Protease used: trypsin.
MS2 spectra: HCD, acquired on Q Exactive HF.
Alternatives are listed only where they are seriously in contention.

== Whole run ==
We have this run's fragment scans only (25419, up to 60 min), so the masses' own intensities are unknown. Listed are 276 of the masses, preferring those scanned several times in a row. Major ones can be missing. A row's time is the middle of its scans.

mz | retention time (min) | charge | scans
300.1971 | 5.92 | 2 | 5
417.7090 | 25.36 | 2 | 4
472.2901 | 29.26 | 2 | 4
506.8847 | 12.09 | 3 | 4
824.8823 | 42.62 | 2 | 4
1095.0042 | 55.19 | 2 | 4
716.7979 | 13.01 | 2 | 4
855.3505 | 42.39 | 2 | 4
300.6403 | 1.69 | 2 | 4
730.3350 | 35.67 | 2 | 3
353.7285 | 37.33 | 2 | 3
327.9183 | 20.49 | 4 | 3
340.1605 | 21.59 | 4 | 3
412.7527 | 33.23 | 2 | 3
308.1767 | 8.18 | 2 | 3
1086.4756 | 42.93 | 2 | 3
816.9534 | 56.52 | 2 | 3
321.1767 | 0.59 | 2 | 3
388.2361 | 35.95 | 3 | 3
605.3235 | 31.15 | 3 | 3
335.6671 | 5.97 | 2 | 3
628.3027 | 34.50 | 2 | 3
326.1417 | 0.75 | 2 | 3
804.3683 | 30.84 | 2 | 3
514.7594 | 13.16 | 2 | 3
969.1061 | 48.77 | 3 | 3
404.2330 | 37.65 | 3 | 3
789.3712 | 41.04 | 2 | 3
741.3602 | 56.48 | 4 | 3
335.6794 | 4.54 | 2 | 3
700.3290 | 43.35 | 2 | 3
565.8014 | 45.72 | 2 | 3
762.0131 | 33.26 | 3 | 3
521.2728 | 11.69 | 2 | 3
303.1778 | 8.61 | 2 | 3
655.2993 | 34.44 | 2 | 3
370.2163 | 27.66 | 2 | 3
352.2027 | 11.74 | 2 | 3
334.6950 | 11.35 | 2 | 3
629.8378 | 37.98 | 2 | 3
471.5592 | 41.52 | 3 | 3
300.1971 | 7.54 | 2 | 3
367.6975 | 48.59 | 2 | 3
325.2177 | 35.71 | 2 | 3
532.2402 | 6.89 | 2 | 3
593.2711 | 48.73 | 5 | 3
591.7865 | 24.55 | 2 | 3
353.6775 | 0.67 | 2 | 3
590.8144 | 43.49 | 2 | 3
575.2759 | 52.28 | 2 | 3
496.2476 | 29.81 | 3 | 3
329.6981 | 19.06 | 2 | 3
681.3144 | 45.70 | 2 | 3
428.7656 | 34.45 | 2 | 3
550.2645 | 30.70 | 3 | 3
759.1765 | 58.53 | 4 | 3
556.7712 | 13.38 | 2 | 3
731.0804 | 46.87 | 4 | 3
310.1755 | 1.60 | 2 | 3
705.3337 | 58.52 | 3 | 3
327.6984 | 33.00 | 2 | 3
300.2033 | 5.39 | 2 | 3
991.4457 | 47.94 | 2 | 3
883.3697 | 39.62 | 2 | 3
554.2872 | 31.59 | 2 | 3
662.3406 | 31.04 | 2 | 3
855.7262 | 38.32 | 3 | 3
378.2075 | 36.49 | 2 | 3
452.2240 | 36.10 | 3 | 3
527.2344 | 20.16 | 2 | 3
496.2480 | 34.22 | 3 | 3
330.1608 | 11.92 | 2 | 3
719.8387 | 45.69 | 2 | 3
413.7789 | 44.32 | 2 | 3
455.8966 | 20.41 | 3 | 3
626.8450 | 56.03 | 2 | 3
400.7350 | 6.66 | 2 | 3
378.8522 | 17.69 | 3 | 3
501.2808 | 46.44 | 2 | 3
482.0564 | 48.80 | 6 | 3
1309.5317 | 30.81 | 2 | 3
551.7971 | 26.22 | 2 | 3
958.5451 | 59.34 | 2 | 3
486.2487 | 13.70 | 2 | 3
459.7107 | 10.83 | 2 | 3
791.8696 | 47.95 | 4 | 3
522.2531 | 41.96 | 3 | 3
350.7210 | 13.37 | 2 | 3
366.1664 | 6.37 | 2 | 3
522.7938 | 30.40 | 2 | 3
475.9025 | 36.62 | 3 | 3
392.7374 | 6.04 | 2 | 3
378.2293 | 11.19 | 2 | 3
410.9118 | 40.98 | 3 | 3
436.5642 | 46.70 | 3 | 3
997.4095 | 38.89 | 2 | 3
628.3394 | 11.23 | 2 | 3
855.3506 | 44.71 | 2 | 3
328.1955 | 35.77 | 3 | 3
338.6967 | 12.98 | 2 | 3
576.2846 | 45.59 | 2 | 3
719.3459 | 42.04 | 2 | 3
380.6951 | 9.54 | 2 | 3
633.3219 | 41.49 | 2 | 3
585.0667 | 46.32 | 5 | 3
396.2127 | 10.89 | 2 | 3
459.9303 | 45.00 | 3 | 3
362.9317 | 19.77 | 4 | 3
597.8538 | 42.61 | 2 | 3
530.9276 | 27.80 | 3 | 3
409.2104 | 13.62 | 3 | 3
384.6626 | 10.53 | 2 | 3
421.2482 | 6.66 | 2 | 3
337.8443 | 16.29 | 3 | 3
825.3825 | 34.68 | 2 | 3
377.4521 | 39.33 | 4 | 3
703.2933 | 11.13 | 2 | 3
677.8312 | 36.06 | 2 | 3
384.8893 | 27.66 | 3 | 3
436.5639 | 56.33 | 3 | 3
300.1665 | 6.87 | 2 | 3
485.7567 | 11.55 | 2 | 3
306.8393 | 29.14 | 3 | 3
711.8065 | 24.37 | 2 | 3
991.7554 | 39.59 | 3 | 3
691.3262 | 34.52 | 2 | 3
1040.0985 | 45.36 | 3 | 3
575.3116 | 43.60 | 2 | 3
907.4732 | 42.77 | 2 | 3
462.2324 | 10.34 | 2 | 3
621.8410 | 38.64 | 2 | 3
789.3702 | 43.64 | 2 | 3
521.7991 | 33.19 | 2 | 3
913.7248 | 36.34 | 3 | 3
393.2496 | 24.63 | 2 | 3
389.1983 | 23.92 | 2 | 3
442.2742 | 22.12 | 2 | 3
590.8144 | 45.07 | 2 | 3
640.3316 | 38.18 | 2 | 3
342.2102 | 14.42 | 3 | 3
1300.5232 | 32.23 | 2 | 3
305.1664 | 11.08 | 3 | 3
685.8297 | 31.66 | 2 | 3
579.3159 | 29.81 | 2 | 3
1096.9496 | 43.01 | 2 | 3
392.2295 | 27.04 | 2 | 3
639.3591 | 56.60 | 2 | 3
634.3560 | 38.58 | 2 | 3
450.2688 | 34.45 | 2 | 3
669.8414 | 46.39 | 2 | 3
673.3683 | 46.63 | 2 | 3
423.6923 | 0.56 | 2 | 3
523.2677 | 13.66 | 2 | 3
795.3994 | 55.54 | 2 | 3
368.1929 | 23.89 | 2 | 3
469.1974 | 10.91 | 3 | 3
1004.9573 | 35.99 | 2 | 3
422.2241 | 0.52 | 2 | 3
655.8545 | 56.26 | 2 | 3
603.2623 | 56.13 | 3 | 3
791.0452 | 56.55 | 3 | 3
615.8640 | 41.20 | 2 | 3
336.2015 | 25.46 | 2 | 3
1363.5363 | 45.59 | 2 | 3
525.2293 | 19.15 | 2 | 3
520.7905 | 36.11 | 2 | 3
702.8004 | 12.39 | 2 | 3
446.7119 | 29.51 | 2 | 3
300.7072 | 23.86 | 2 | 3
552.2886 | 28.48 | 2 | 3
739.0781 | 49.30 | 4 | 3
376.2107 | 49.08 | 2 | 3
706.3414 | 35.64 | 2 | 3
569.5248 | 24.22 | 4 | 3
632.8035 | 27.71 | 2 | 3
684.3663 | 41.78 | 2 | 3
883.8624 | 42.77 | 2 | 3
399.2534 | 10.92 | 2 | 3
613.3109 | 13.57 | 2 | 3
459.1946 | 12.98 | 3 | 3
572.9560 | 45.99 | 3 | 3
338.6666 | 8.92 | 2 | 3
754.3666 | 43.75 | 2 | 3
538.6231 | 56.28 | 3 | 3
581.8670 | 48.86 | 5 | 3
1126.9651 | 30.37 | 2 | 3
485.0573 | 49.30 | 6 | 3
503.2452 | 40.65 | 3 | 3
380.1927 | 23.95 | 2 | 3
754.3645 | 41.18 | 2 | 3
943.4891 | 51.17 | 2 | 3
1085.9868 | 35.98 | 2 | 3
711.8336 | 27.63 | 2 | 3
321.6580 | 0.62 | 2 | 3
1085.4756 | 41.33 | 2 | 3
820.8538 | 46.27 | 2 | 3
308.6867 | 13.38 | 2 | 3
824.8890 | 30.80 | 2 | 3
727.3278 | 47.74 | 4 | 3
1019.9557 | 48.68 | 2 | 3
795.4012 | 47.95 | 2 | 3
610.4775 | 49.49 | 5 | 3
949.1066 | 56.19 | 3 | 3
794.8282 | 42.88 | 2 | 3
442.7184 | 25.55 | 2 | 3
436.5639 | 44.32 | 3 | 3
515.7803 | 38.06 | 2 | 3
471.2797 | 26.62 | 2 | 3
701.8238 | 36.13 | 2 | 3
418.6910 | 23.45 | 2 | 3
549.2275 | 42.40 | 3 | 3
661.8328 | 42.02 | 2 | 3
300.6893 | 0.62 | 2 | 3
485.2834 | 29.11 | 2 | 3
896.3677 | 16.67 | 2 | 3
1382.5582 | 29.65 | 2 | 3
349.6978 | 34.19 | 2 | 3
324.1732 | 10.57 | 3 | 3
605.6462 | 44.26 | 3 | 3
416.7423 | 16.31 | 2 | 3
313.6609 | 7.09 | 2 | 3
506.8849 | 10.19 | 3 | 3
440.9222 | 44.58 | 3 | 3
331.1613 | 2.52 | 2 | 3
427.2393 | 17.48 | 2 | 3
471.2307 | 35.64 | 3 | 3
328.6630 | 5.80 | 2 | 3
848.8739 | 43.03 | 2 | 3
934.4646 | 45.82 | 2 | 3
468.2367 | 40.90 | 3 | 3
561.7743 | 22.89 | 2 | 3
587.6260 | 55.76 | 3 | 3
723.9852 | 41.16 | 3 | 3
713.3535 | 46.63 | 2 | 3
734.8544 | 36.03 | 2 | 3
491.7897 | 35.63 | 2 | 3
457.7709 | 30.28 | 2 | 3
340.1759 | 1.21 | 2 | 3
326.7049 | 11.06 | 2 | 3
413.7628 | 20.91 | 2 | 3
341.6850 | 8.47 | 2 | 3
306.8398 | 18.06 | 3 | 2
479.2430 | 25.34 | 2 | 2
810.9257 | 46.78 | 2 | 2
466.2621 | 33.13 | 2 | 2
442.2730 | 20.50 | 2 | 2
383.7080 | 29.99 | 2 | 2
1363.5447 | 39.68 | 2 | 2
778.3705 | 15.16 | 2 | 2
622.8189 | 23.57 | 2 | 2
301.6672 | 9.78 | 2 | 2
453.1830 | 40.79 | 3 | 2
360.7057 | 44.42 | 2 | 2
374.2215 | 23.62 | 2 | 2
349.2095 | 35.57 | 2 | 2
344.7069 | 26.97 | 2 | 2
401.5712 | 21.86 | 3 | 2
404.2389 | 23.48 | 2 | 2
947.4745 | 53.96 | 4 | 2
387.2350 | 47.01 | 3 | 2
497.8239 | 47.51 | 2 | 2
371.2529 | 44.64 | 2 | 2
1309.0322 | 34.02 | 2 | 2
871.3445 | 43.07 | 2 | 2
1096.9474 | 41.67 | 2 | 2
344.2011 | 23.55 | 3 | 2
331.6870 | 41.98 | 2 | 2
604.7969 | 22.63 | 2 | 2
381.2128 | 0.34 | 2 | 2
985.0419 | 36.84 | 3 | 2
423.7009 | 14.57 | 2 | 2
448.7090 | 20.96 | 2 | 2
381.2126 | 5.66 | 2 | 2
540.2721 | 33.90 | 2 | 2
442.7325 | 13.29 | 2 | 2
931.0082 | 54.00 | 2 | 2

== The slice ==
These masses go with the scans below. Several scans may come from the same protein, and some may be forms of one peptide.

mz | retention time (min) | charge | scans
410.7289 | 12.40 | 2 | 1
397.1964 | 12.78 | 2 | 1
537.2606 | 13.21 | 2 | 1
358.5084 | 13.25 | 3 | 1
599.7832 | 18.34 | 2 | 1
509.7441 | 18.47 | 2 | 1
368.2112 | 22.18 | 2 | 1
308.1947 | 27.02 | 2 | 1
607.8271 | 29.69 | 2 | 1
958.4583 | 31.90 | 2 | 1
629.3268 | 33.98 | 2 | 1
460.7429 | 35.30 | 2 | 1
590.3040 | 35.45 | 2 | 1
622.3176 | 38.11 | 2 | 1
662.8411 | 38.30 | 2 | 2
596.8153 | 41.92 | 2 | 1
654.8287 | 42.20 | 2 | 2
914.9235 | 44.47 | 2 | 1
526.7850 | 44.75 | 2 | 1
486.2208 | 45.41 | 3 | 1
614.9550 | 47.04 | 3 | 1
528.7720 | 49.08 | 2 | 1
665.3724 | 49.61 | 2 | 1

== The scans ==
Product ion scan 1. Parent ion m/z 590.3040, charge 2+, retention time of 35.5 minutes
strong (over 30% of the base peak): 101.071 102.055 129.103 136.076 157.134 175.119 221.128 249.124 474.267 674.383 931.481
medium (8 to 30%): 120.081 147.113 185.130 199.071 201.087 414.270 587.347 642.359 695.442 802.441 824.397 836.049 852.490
Candidates:
* TFEQSITTPR: 99%
Marked peaks:
immonium Q	101.071
immonium E	102.055
immonium F	120.081
y1	175.119
a2	221.128
b2	249.124
y4	474.267
y5	587.347
y6	674.383
y7	802.441
y8	931.481

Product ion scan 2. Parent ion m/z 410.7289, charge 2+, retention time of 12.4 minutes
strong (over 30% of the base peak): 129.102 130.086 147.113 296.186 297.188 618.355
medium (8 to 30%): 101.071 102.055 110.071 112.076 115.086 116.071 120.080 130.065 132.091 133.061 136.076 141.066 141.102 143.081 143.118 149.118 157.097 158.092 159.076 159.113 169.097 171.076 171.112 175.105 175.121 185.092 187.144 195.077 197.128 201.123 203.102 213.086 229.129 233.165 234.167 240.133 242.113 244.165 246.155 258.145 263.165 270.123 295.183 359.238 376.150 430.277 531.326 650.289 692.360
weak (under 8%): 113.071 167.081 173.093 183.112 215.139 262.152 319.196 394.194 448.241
Candidates:
* TTSTAIAR: 99%
Marked peaks:
y1-NH3	158.092
a2	175.105
y1	175.121
b2-H2O	185.092
b2	203.102
y2-NH3	229.129
y2	246.155
y3	359.238
y4	430.277
y5	531.326
y6	618.355

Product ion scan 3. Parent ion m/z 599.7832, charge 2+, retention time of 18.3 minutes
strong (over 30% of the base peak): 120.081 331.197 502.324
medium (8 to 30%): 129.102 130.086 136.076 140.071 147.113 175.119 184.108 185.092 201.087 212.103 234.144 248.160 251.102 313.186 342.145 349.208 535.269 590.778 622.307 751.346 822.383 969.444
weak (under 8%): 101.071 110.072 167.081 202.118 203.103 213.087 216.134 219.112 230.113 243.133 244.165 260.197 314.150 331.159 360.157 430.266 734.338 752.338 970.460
Candidates:
* QTFAESGETTK: 99%
Marked peaks:
a1	101.071
immonium F	120.081
y1-H2O	129.102
y1-NH3	130.086
y1	147.113
internal TT-H2O	185.092
internal AE	201.087
a2	202.118
internal TT	203.103
b2-H2O	212.103
b2-NH3	213.087
internal FA	219.112
b2	230.113
y2	248.160
y3-H2O	331.197
y3	349.208
b3-NH3	360.157
y5	535.269
precursor-H2O(2+)	590.778
y6	622.307
y7	751.346
y8	822.383
y9	969.444

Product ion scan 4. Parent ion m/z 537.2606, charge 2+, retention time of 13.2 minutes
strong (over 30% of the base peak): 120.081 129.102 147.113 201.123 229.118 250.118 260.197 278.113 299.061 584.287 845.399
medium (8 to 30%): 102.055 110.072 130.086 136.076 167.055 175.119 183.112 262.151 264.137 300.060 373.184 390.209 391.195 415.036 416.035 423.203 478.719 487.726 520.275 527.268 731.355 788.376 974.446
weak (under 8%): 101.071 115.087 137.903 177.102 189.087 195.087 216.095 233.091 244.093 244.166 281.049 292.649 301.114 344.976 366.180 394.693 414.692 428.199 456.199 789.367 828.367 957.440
Candidates:
* VEGGFGHQSR: 99%
Marked peaks:
immonium Q	101.071
immonium E	102.055
immonium H	110.072
immonium F	120.081
y1	175.119
internal GH	195.087
a2	201.123
b2	229.118
internal EGG	244.093
y2	262.151
y5(2+)	292.649
y6(2+)	366.180
y3-NH3	373.184
y3	390.209
y7(2+)	394.693
y8-NH3(2+)	414.692
y8(2+)	423.203
y9-H2O(2+)	478.719
y9(2+)	487.726
y4	527.268
y5	584.287
y6	731.355
y7	788.376
y8-NH3	828.367
y8	845.399
y9	974.446

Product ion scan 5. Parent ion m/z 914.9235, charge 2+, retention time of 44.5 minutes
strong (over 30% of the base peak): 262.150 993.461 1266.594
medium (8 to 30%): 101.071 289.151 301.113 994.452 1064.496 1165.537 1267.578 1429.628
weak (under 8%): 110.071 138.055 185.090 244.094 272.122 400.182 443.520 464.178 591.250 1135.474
Candidates:
* VGDQYTTAPVFASDDSR: 90%
Marked peaks:
immonium Q	101.071
internal DQ	244.094
y2	262.150
b3	272.122
internal GDQ	301.113
b4	400.182
internal GDQY	464.178
y9	993.461
y10	1064.496
y11	1165.537
y12	1266.594

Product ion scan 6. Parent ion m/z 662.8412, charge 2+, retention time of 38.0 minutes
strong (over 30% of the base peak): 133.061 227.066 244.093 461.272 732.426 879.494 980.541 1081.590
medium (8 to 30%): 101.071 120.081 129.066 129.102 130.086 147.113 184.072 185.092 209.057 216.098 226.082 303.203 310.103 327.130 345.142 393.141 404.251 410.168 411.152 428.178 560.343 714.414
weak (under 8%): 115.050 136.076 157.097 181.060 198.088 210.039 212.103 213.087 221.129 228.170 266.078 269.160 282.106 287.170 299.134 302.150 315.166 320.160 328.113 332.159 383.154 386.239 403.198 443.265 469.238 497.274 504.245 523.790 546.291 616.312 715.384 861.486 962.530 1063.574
Candidates:
* DQTTFATVGTGVK: 99%
Marked peaks:
immonium Q	101.071
immonium F	120.081
y1-H2O	129.102
y1-NH3	130.086
y1	147.113
internal VG	157.097
a2	216.098
b2-H2O	226.082
b2-NH3	227.066
y2-H2O	228.170
b2	244.093
internal TFA-H2O	302.150
y3	303.203
internal VGTG	315.166
internal TFA	320.160
b3-H2O	327.130
b3-NH3	328.113
b3	345.142
y4-H2O	386.239
y4	404.251
b4-H2O	428.178
y5-H2O	443.265
y5	461.272
y6	560.343
y8-H2O	714.414
y8	732.426
y9-H2O	861.486
y9	879.494
y10-H2O	962.530
y10	980.541
y11-H2O	1063.574
y11	1081.590

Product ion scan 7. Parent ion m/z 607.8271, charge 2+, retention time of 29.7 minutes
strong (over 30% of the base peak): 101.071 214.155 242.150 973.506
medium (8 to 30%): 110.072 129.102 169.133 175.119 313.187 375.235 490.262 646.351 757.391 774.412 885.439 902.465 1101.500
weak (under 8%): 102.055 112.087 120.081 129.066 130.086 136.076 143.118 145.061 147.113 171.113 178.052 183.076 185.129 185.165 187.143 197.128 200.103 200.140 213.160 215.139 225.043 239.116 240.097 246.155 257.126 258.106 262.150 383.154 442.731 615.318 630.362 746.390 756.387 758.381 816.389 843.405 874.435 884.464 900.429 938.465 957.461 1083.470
Candidates:
* (cam)-ALAQQGVDISR: 85%
Marked peaks:
a1	101.071
immonium R-NH3	112.087
b1	129.066
y1	175.119
internal LA	185.129
internal AQ	200.103
a2	214.155
b2	242.150
internal QQ	257.126
y2	262.150
b3	313.187
y3	375.235
y8-H2O(2+)	442.731
y4	490.262
y6	646.351
y7-NH3	757.391
y7	774.412
y8-H2O	884.464
y8-NH3	885.439
y8	902.465
y9	973.506

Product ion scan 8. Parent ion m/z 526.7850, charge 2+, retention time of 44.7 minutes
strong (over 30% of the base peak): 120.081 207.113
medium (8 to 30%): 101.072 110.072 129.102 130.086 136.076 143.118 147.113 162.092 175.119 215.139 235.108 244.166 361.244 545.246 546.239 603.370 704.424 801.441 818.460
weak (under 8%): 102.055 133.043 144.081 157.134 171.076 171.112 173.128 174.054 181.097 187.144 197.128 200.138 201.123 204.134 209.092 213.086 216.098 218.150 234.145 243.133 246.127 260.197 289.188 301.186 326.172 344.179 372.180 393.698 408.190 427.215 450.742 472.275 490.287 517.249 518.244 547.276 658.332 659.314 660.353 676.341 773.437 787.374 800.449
Candidates:
* SFNTLETLK: 99%
Marked peaks:
immonium E	102.055
immonium F	120.081
y1-H2O	129.102
y1-NH3	130.086
y1	147.113
internal TL-CO	187.144
internal TL-H2O	197.128
a2	207.113
internal TL	215.139
internal NT	216.098
b2	235.108
internal LE	243.133
y2	260.197
internal TLE-H2O	326.172
internal TLE	344.179
y3	361.244
y4-H2O	472.275
y4	490.287
y5	603.370
y6	704.424
y7-H2O	800.449
y7-NH3	801.441
y7	818.460

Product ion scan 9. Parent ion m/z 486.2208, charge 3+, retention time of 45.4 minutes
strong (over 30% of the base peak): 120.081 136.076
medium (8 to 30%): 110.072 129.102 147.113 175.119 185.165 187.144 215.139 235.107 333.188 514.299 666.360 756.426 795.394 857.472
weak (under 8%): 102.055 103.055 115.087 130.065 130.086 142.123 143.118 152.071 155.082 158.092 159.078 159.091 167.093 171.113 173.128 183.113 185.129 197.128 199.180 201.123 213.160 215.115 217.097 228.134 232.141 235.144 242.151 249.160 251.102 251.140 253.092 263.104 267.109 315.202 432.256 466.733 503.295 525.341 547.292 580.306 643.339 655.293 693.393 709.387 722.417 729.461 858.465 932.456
Candidates:
* FDFDHEYAVTGR: 99%
Marked peaks:
immonium E	102.055
immonium H	110.072
immonium F	120.081
immonium Y	136.076
internal AV-CO	143.118
y1-NH3	158.092
internal TG	159.078
internal AV	171.113
internal VT-CO	173.128
y1	175.119
internal VT-H2O	183.113
internal VT	201.123
y2-NH3	215.115
y2	232.141
a2	235.107
internal DH	253.092
b2	263.104
internal HE	267.109
y3	333.188
y4	432.256
y8(2+)	466.733
y5	503.295
y11(2+)	655.293
y6	666.360
y7	795.394
y8	932.456
Another precursor seems to contribute: ITLEPLER (2+, m/z 485.78): b2 215.139, y4 514.299, y5 643.339, y6 756.426, y7 857.472

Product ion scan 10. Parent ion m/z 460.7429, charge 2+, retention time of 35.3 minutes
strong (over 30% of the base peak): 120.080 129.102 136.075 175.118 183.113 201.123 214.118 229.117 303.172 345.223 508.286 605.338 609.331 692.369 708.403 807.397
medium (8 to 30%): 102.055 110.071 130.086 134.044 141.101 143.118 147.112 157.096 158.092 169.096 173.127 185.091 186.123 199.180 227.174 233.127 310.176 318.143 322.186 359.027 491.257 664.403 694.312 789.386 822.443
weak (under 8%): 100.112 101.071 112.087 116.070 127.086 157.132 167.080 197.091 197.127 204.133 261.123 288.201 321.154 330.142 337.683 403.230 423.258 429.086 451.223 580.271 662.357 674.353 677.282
Candidates:
* LDSPYGIR: 99%
Marked peaks:
immonium R-NH3	112.087
immonium Y	136.075
internal SP-CO	157.096
y1-NH3	158.092
internal SP-H2O	167.080
y1	175.118
internal SP	185.091
a2	201.123
b2	229.117
internal PY-CO	233.127
internal PY	261.123
y2	288.201
y5(2+)	303.172
internal PYG	318.143
y6-H2O(2+)	337.683
y3	345.223
y4-NH3	491.257
y4	508.286
y5	605.338
y6-H2O	674.353
y6	692.369
y7-H2O	789.386
y7	807.397

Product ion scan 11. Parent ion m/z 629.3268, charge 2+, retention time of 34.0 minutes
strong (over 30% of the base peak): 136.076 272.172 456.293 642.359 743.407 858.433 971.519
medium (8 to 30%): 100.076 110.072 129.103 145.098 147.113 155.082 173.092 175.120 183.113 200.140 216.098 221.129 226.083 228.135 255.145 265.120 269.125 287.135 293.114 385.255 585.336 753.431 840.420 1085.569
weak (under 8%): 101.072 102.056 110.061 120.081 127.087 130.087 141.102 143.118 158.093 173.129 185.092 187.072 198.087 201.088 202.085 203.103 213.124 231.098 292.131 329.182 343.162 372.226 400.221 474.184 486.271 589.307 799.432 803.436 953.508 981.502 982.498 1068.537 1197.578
Candidates:
* ATNLDTGEALPR: 99%
Marked peaks:
immonium E	102.056
a2	145.098
b2-H2O	155.082
y1-NH3	158.093
b2	173.092
y1	175.120
internal GE	187.072
internal TN-H2O	198.087
internal NL-CO	200.140
internal EA	201.088
internal TN	216.098
internal NL	228.135
y2-NH3	255.145
b3-H2O	269.125
y2	272.172
b3	287.135
internal TNL	329.182
internal NLD	343.162
a4	372.226
y3	385.255
b4	400.221
y4	456.293
y5	585.336
y6	642.359
y7	743.407
y8-H2O	840.420
y8	858.433
y9-H2O	953.508
y9	971.519
y10-NH3	1068.537
y10	1085.569

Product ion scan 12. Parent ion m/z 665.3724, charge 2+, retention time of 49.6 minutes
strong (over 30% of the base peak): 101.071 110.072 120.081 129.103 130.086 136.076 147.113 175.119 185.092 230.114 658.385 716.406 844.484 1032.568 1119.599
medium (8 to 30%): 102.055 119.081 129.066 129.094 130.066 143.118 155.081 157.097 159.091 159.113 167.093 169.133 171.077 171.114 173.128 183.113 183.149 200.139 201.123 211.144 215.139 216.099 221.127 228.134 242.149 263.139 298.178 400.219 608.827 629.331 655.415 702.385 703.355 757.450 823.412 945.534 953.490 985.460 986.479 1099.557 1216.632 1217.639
Candidates:
* LPSSTSVLQLER: 99%
Marked peaks:
immonium Q	101.071
immonium E	102.055
y1	175.119
a2	183.149
b2	211.144
b3	298.178
y3-NH3	400.219
y11(2+)	608.827
y5	658.385
y6	757.450
y7	844.484
y8	945.534
y9	1032.568
y10	1119.599

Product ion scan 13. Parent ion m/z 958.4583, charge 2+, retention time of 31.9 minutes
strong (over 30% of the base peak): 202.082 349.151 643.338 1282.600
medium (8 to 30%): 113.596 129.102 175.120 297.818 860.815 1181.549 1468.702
Candidates:
* SNFVSVTGAGESHPVADNK: 90%
Marked peaks:
y1-H2O	129.102
b2	202.082
b3	349.151
y6	643.338
y12	1181.549
y13	1282.600
y15	1468.702

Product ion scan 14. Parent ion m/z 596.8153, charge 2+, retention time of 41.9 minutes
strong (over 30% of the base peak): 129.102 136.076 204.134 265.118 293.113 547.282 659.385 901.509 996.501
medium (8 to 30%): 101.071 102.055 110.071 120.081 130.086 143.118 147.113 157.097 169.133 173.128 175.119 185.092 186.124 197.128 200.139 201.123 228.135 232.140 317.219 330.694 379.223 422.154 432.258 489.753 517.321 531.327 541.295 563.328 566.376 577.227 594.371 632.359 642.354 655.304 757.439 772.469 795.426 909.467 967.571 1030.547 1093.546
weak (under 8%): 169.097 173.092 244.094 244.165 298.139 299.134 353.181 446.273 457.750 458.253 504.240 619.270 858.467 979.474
Candidates:
* VPSNYDSLIGK: 99%
Marked peaks:
y1-H2O	129.102
y1-NH3	130.086
immonium Y	136.076
y1	147.113
a2	169.133
y2-H2O	186.124
b2	197.128
y2	204.134
internal PSN	299.134
y3	317.219
y9-H2O(2+)	489.753
y10(2+)	547.282
internal PSNYD	577.227
y6	632.359
y7	795.426
y8	909.467
y9-NH3	979.474
y9	996.501
y10	1093.546
Another precursor seems to contribute: YEELQVTVGR (2+, m/z 597.31): y1 175.119, y2 232.140, b2 293.113, b3 422.154, y4 432.258, y5 531.327, y6 659.385, y7 772.469, y8 901.509, y9 1030.547

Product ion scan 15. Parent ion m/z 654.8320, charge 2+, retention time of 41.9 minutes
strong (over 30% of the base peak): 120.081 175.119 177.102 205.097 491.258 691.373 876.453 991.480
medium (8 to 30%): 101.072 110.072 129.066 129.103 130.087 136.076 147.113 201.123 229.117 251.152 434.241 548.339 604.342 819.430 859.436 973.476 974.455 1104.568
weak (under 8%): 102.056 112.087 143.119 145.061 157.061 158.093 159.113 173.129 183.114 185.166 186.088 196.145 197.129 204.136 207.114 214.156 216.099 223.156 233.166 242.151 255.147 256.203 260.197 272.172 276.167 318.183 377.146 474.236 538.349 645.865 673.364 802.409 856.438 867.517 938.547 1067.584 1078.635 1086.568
Candidates:
* GFIDGQSLGGTTR: 99%
Marked peaks:
immonium Q	101.072
immonium R-NH3	112.087
immonium F	120.081
y1-NH3	158.093
internal SL-CO	173.129
y1	175.119
a2	177.102
internal SL-H2O	183.114
internal GQ	186.088
internal SL	201.123
b2	205.097
internal QS	216.099
internal ID	229.117
y2	276.167
b3	318.183
y4	434.241
y5-NH3	474.236
y5	491.258
y6	604.342
y7-H2O	673.364
y7	691.373
y8-NH3	802.409
y8	819.430
y9-NH3	859.436
y9	876.453
y10-H2O	973.476
y10-NH3	974.455
y10	991.480
y11	1104.568

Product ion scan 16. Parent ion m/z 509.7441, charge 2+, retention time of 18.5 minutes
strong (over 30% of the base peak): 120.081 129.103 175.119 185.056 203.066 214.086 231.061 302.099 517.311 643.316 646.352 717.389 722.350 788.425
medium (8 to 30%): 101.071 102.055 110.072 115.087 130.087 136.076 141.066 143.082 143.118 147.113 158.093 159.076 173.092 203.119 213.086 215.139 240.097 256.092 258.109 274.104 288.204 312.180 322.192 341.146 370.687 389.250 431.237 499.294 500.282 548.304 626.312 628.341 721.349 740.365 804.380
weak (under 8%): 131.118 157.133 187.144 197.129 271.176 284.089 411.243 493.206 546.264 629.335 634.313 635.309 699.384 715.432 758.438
Candidates:
* DDAAEQTIR: 99%
Marked peaks:
immonium Q	101.071
immonium E	102.055
internal AA-CO	115.087
internal AA	143.082
y1-NH3	158.093
y1	175.119
internal TI-CO	187.144
internal TI-H2O	197.129
a2	203.066
internal TI	215.139
b2	231.061
internal EQ-H2O	240.097
internal EQ	258.109
y2-NH3	271.176
a3	274.104
b3-H2O	284.089
y2	288.204
b3	302.099
y3	389.250
y4-H2O	499.294
y4-NH3	500.282
y4	517.311
y5-H2O	628.341
y5	646.352
y6-H2O	699.384
y6	717.389
y7	788.425

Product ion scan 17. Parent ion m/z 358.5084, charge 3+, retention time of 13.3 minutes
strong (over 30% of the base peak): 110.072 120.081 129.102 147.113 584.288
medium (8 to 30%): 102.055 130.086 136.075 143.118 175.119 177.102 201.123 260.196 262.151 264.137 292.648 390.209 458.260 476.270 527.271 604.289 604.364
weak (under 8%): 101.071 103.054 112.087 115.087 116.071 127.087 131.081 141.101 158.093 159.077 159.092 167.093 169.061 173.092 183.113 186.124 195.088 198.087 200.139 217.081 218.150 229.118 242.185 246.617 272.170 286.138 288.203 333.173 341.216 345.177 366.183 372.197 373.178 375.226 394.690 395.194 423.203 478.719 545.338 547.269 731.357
Same neutral mass as scan 4, at another charge and at about the same time. Recurring here: that scan's y3, y4, y5, y5(2+), y6, y6(2+), y7(2+) and y8(2+).
Candidates:
* VEGGFGHQSR: 99%
Marked peaks:
immonium Q	101.071
immonium E	102.055
immonium H	110.072
immonium R-NH3	112.087
immonium F	120.081
y1-NH3	158.093
internal GH-CO	167.093
y1	175.119
internal GH	195.088
a2	201.123
b2	229.118
y2	262.151
y4(2+)	264.137
b3	286.138
y5(2+)	292.648
y6(2+)	366.183
y3-H2O	372.197
y3-NH3	373.178
y3	390.209
y7(2+)	394.690
y8(2+)	423.203
y9-H2O(2+)	478.719
y4	527.271
y5	584.288
y6	731.357

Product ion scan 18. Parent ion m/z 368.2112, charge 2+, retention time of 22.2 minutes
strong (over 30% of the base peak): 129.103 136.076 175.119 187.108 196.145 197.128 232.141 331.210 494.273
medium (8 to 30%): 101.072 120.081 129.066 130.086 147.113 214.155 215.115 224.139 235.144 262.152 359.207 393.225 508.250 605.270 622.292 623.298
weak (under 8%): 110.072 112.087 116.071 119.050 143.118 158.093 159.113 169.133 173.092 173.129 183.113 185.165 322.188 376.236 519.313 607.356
Candidates:
* GAYLVGR: 40%
Marked peaks:
a2	101.072
immonium R-NH3	112.087
b2	129.066
immonium Y	136.076
y1-NH3	158.093
y1	175.119
y2-NH3	215.115
y2	232.141
y3	331.210
precursor-H2O(2+)	359.207
y5	607.356

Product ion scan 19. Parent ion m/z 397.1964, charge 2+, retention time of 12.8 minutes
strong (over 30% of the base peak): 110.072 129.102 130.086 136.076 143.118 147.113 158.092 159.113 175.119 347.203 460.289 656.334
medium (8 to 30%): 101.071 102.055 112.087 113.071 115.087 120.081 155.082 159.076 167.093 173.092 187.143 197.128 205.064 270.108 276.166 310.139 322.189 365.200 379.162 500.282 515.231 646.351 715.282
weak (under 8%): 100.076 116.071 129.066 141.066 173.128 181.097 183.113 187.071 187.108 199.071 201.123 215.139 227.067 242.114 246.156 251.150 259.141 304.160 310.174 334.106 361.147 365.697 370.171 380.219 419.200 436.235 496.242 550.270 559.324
Candidates:
* M(ox)GELATR: 99%
Marked peaks:
immonium E	102.055
immonium R-NH3	112.087
b2-CH4SO	141.066
y1-NH3	158.092
y1	175.119
b2	205.064
y2-NH3	259.141
b3-CH4SO	270.108
y2	276.166
b3	334.106
y3	347.203
precursor-CH4SO(2+)	365.200
y4	460.289
y6	646.351

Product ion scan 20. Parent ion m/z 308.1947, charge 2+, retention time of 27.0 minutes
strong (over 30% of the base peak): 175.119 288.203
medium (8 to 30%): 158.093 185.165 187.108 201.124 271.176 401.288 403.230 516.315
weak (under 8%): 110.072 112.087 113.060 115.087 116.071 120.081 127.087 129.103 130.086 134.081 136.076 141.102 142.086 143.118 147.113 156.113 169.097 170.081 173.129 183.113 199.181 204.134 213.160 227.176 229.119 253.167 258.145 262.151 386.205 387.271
Candidates:
* VLAAGGK: 40%
Marked peaks:
y1-H2O	129.103
y1-NH3	130.086
y1	147.113
a2	185.165
y2-NH3	187.108
y2	204.134
b2	213.160
y5-NH3	386.205
y5	403.230
y6	516.315

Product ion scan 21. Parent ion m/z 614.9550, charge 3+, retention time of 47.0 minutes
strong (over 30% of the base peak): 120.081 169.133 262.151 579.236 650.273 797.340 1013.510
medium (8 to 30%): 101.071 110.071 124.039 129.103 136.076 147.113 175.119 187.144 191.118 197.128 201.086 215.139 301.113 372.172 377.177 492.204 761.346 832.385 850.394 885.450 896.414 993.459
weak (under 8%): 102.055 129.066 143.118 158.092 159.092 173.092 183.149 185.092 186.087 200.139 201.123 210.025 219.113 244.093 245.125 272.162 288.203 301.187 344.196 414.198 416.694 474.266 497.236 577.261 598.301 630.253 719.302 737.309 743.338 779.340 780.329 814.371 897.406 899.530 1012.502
Candidates: none found

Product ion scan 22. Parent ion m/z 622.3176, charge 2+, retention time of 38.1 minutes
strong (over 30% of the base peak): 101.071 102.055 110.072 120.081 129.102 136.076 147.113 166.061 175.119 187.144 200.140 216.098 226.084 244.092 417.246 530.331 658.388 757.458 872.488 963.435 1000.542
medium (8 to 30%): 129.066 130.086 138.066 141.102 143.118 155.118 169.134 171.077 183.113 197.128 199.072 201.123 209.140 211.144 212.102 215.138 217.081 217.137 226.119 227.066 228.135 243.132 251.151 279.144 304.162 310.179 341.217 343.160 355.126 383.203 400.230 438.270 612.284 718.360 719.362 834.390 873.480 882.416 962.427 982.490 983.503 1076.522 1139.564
Candidates:
* NEQDVQLLER: 99%
Marked peaks:
immonium Q	101.071
immonium E	102.055
y1	175.119
a2	216.098
b2-H2O	226.084
b2-NH3	227.066
b2	244.092
y2	304.162
internal VQL	341.217
internal QDV	343.160
b3-NH3	355.126
y3	417.246
y4	530.331
y5	658.388
y6	757.458
y7	872.488
y8	1000.542

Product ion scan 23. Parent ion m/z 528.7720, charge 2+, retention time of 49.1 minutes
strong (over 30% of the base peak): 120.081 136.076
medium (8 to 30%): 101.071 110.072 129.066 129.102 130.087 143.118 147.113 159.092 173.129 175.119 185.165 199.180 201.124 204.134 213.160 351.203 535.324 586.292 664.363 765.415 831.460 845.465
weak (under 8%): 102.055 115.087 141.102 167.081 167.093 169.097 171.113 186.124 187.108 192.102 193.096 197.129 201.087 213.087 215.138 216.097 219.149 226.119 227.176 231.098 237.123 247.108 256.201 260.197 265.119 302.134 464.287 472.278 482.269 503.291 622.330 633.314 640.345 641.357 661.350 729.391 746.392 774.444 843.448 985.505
Candidates:
* AGYTEALFGK: 99%
Marked peaks:
a2	101.071
immonium E	102.055
immonium F	120.081
b2	129.066
y1-H2O	129.102
y1-NH3	130.087
immonium Y	136.076
y1	147.113
y2-H2O	186.124
y2-NH3	187.108
internal EA	201.087
y2	204.134
internal TE-H2O	213.087
internal TE	231.098
internal YT-CO	237.123
internal YT-H2O	247.108
internal YT	265.119
internal TEA	302.134
y3	351.203
y4	464.287
y5	535.324
y6	664.363
y7	765.415
y9	985.505

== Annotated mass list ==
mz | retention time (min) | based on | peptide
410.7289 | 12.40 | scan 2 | TTSTAIAR
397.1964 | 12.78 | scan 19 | M(ox)GELATR
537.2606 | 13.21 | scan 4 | VEGGFGHQSR
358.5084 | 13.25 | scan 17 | VEGGFGHQSR
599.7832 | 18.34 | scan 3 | QTFAESGETTK
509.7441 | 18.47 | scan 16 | DDAAEQTIR
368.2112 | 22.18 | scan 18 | GAYLVGR (only a guess)
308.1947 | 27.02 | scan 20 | VLAAGGK (only a guess)
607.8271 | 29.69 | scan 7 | (cam)-ALAQQGVDISR
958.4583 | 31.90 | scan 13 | SNFVSVTGAGESHPVADNK
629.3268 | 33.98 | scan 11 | ATNLDTGEALPR
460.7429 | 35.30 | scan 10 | LDSPYGIR
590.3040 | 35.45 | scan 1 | TFEQSITTPR
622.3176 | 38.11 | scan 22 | NEQDVQLLER
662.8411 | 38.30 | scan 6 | DQTTFATVGTGVK
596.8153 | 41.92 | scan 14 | VPSNYDSLIGK
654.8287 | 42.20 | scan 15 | GFIDGQSLGGTTR
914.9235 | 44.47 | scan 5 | VGDQYTTAPVFASDDSR
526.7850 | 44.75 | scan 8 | SFNTLETLK
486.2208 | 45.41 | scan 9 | FDFDHEYAVTGR
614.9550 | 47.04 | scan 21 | unknown
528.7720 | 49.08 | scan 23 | AGYTEALFGK
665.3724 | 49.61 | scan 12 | LPSSTSVLQLER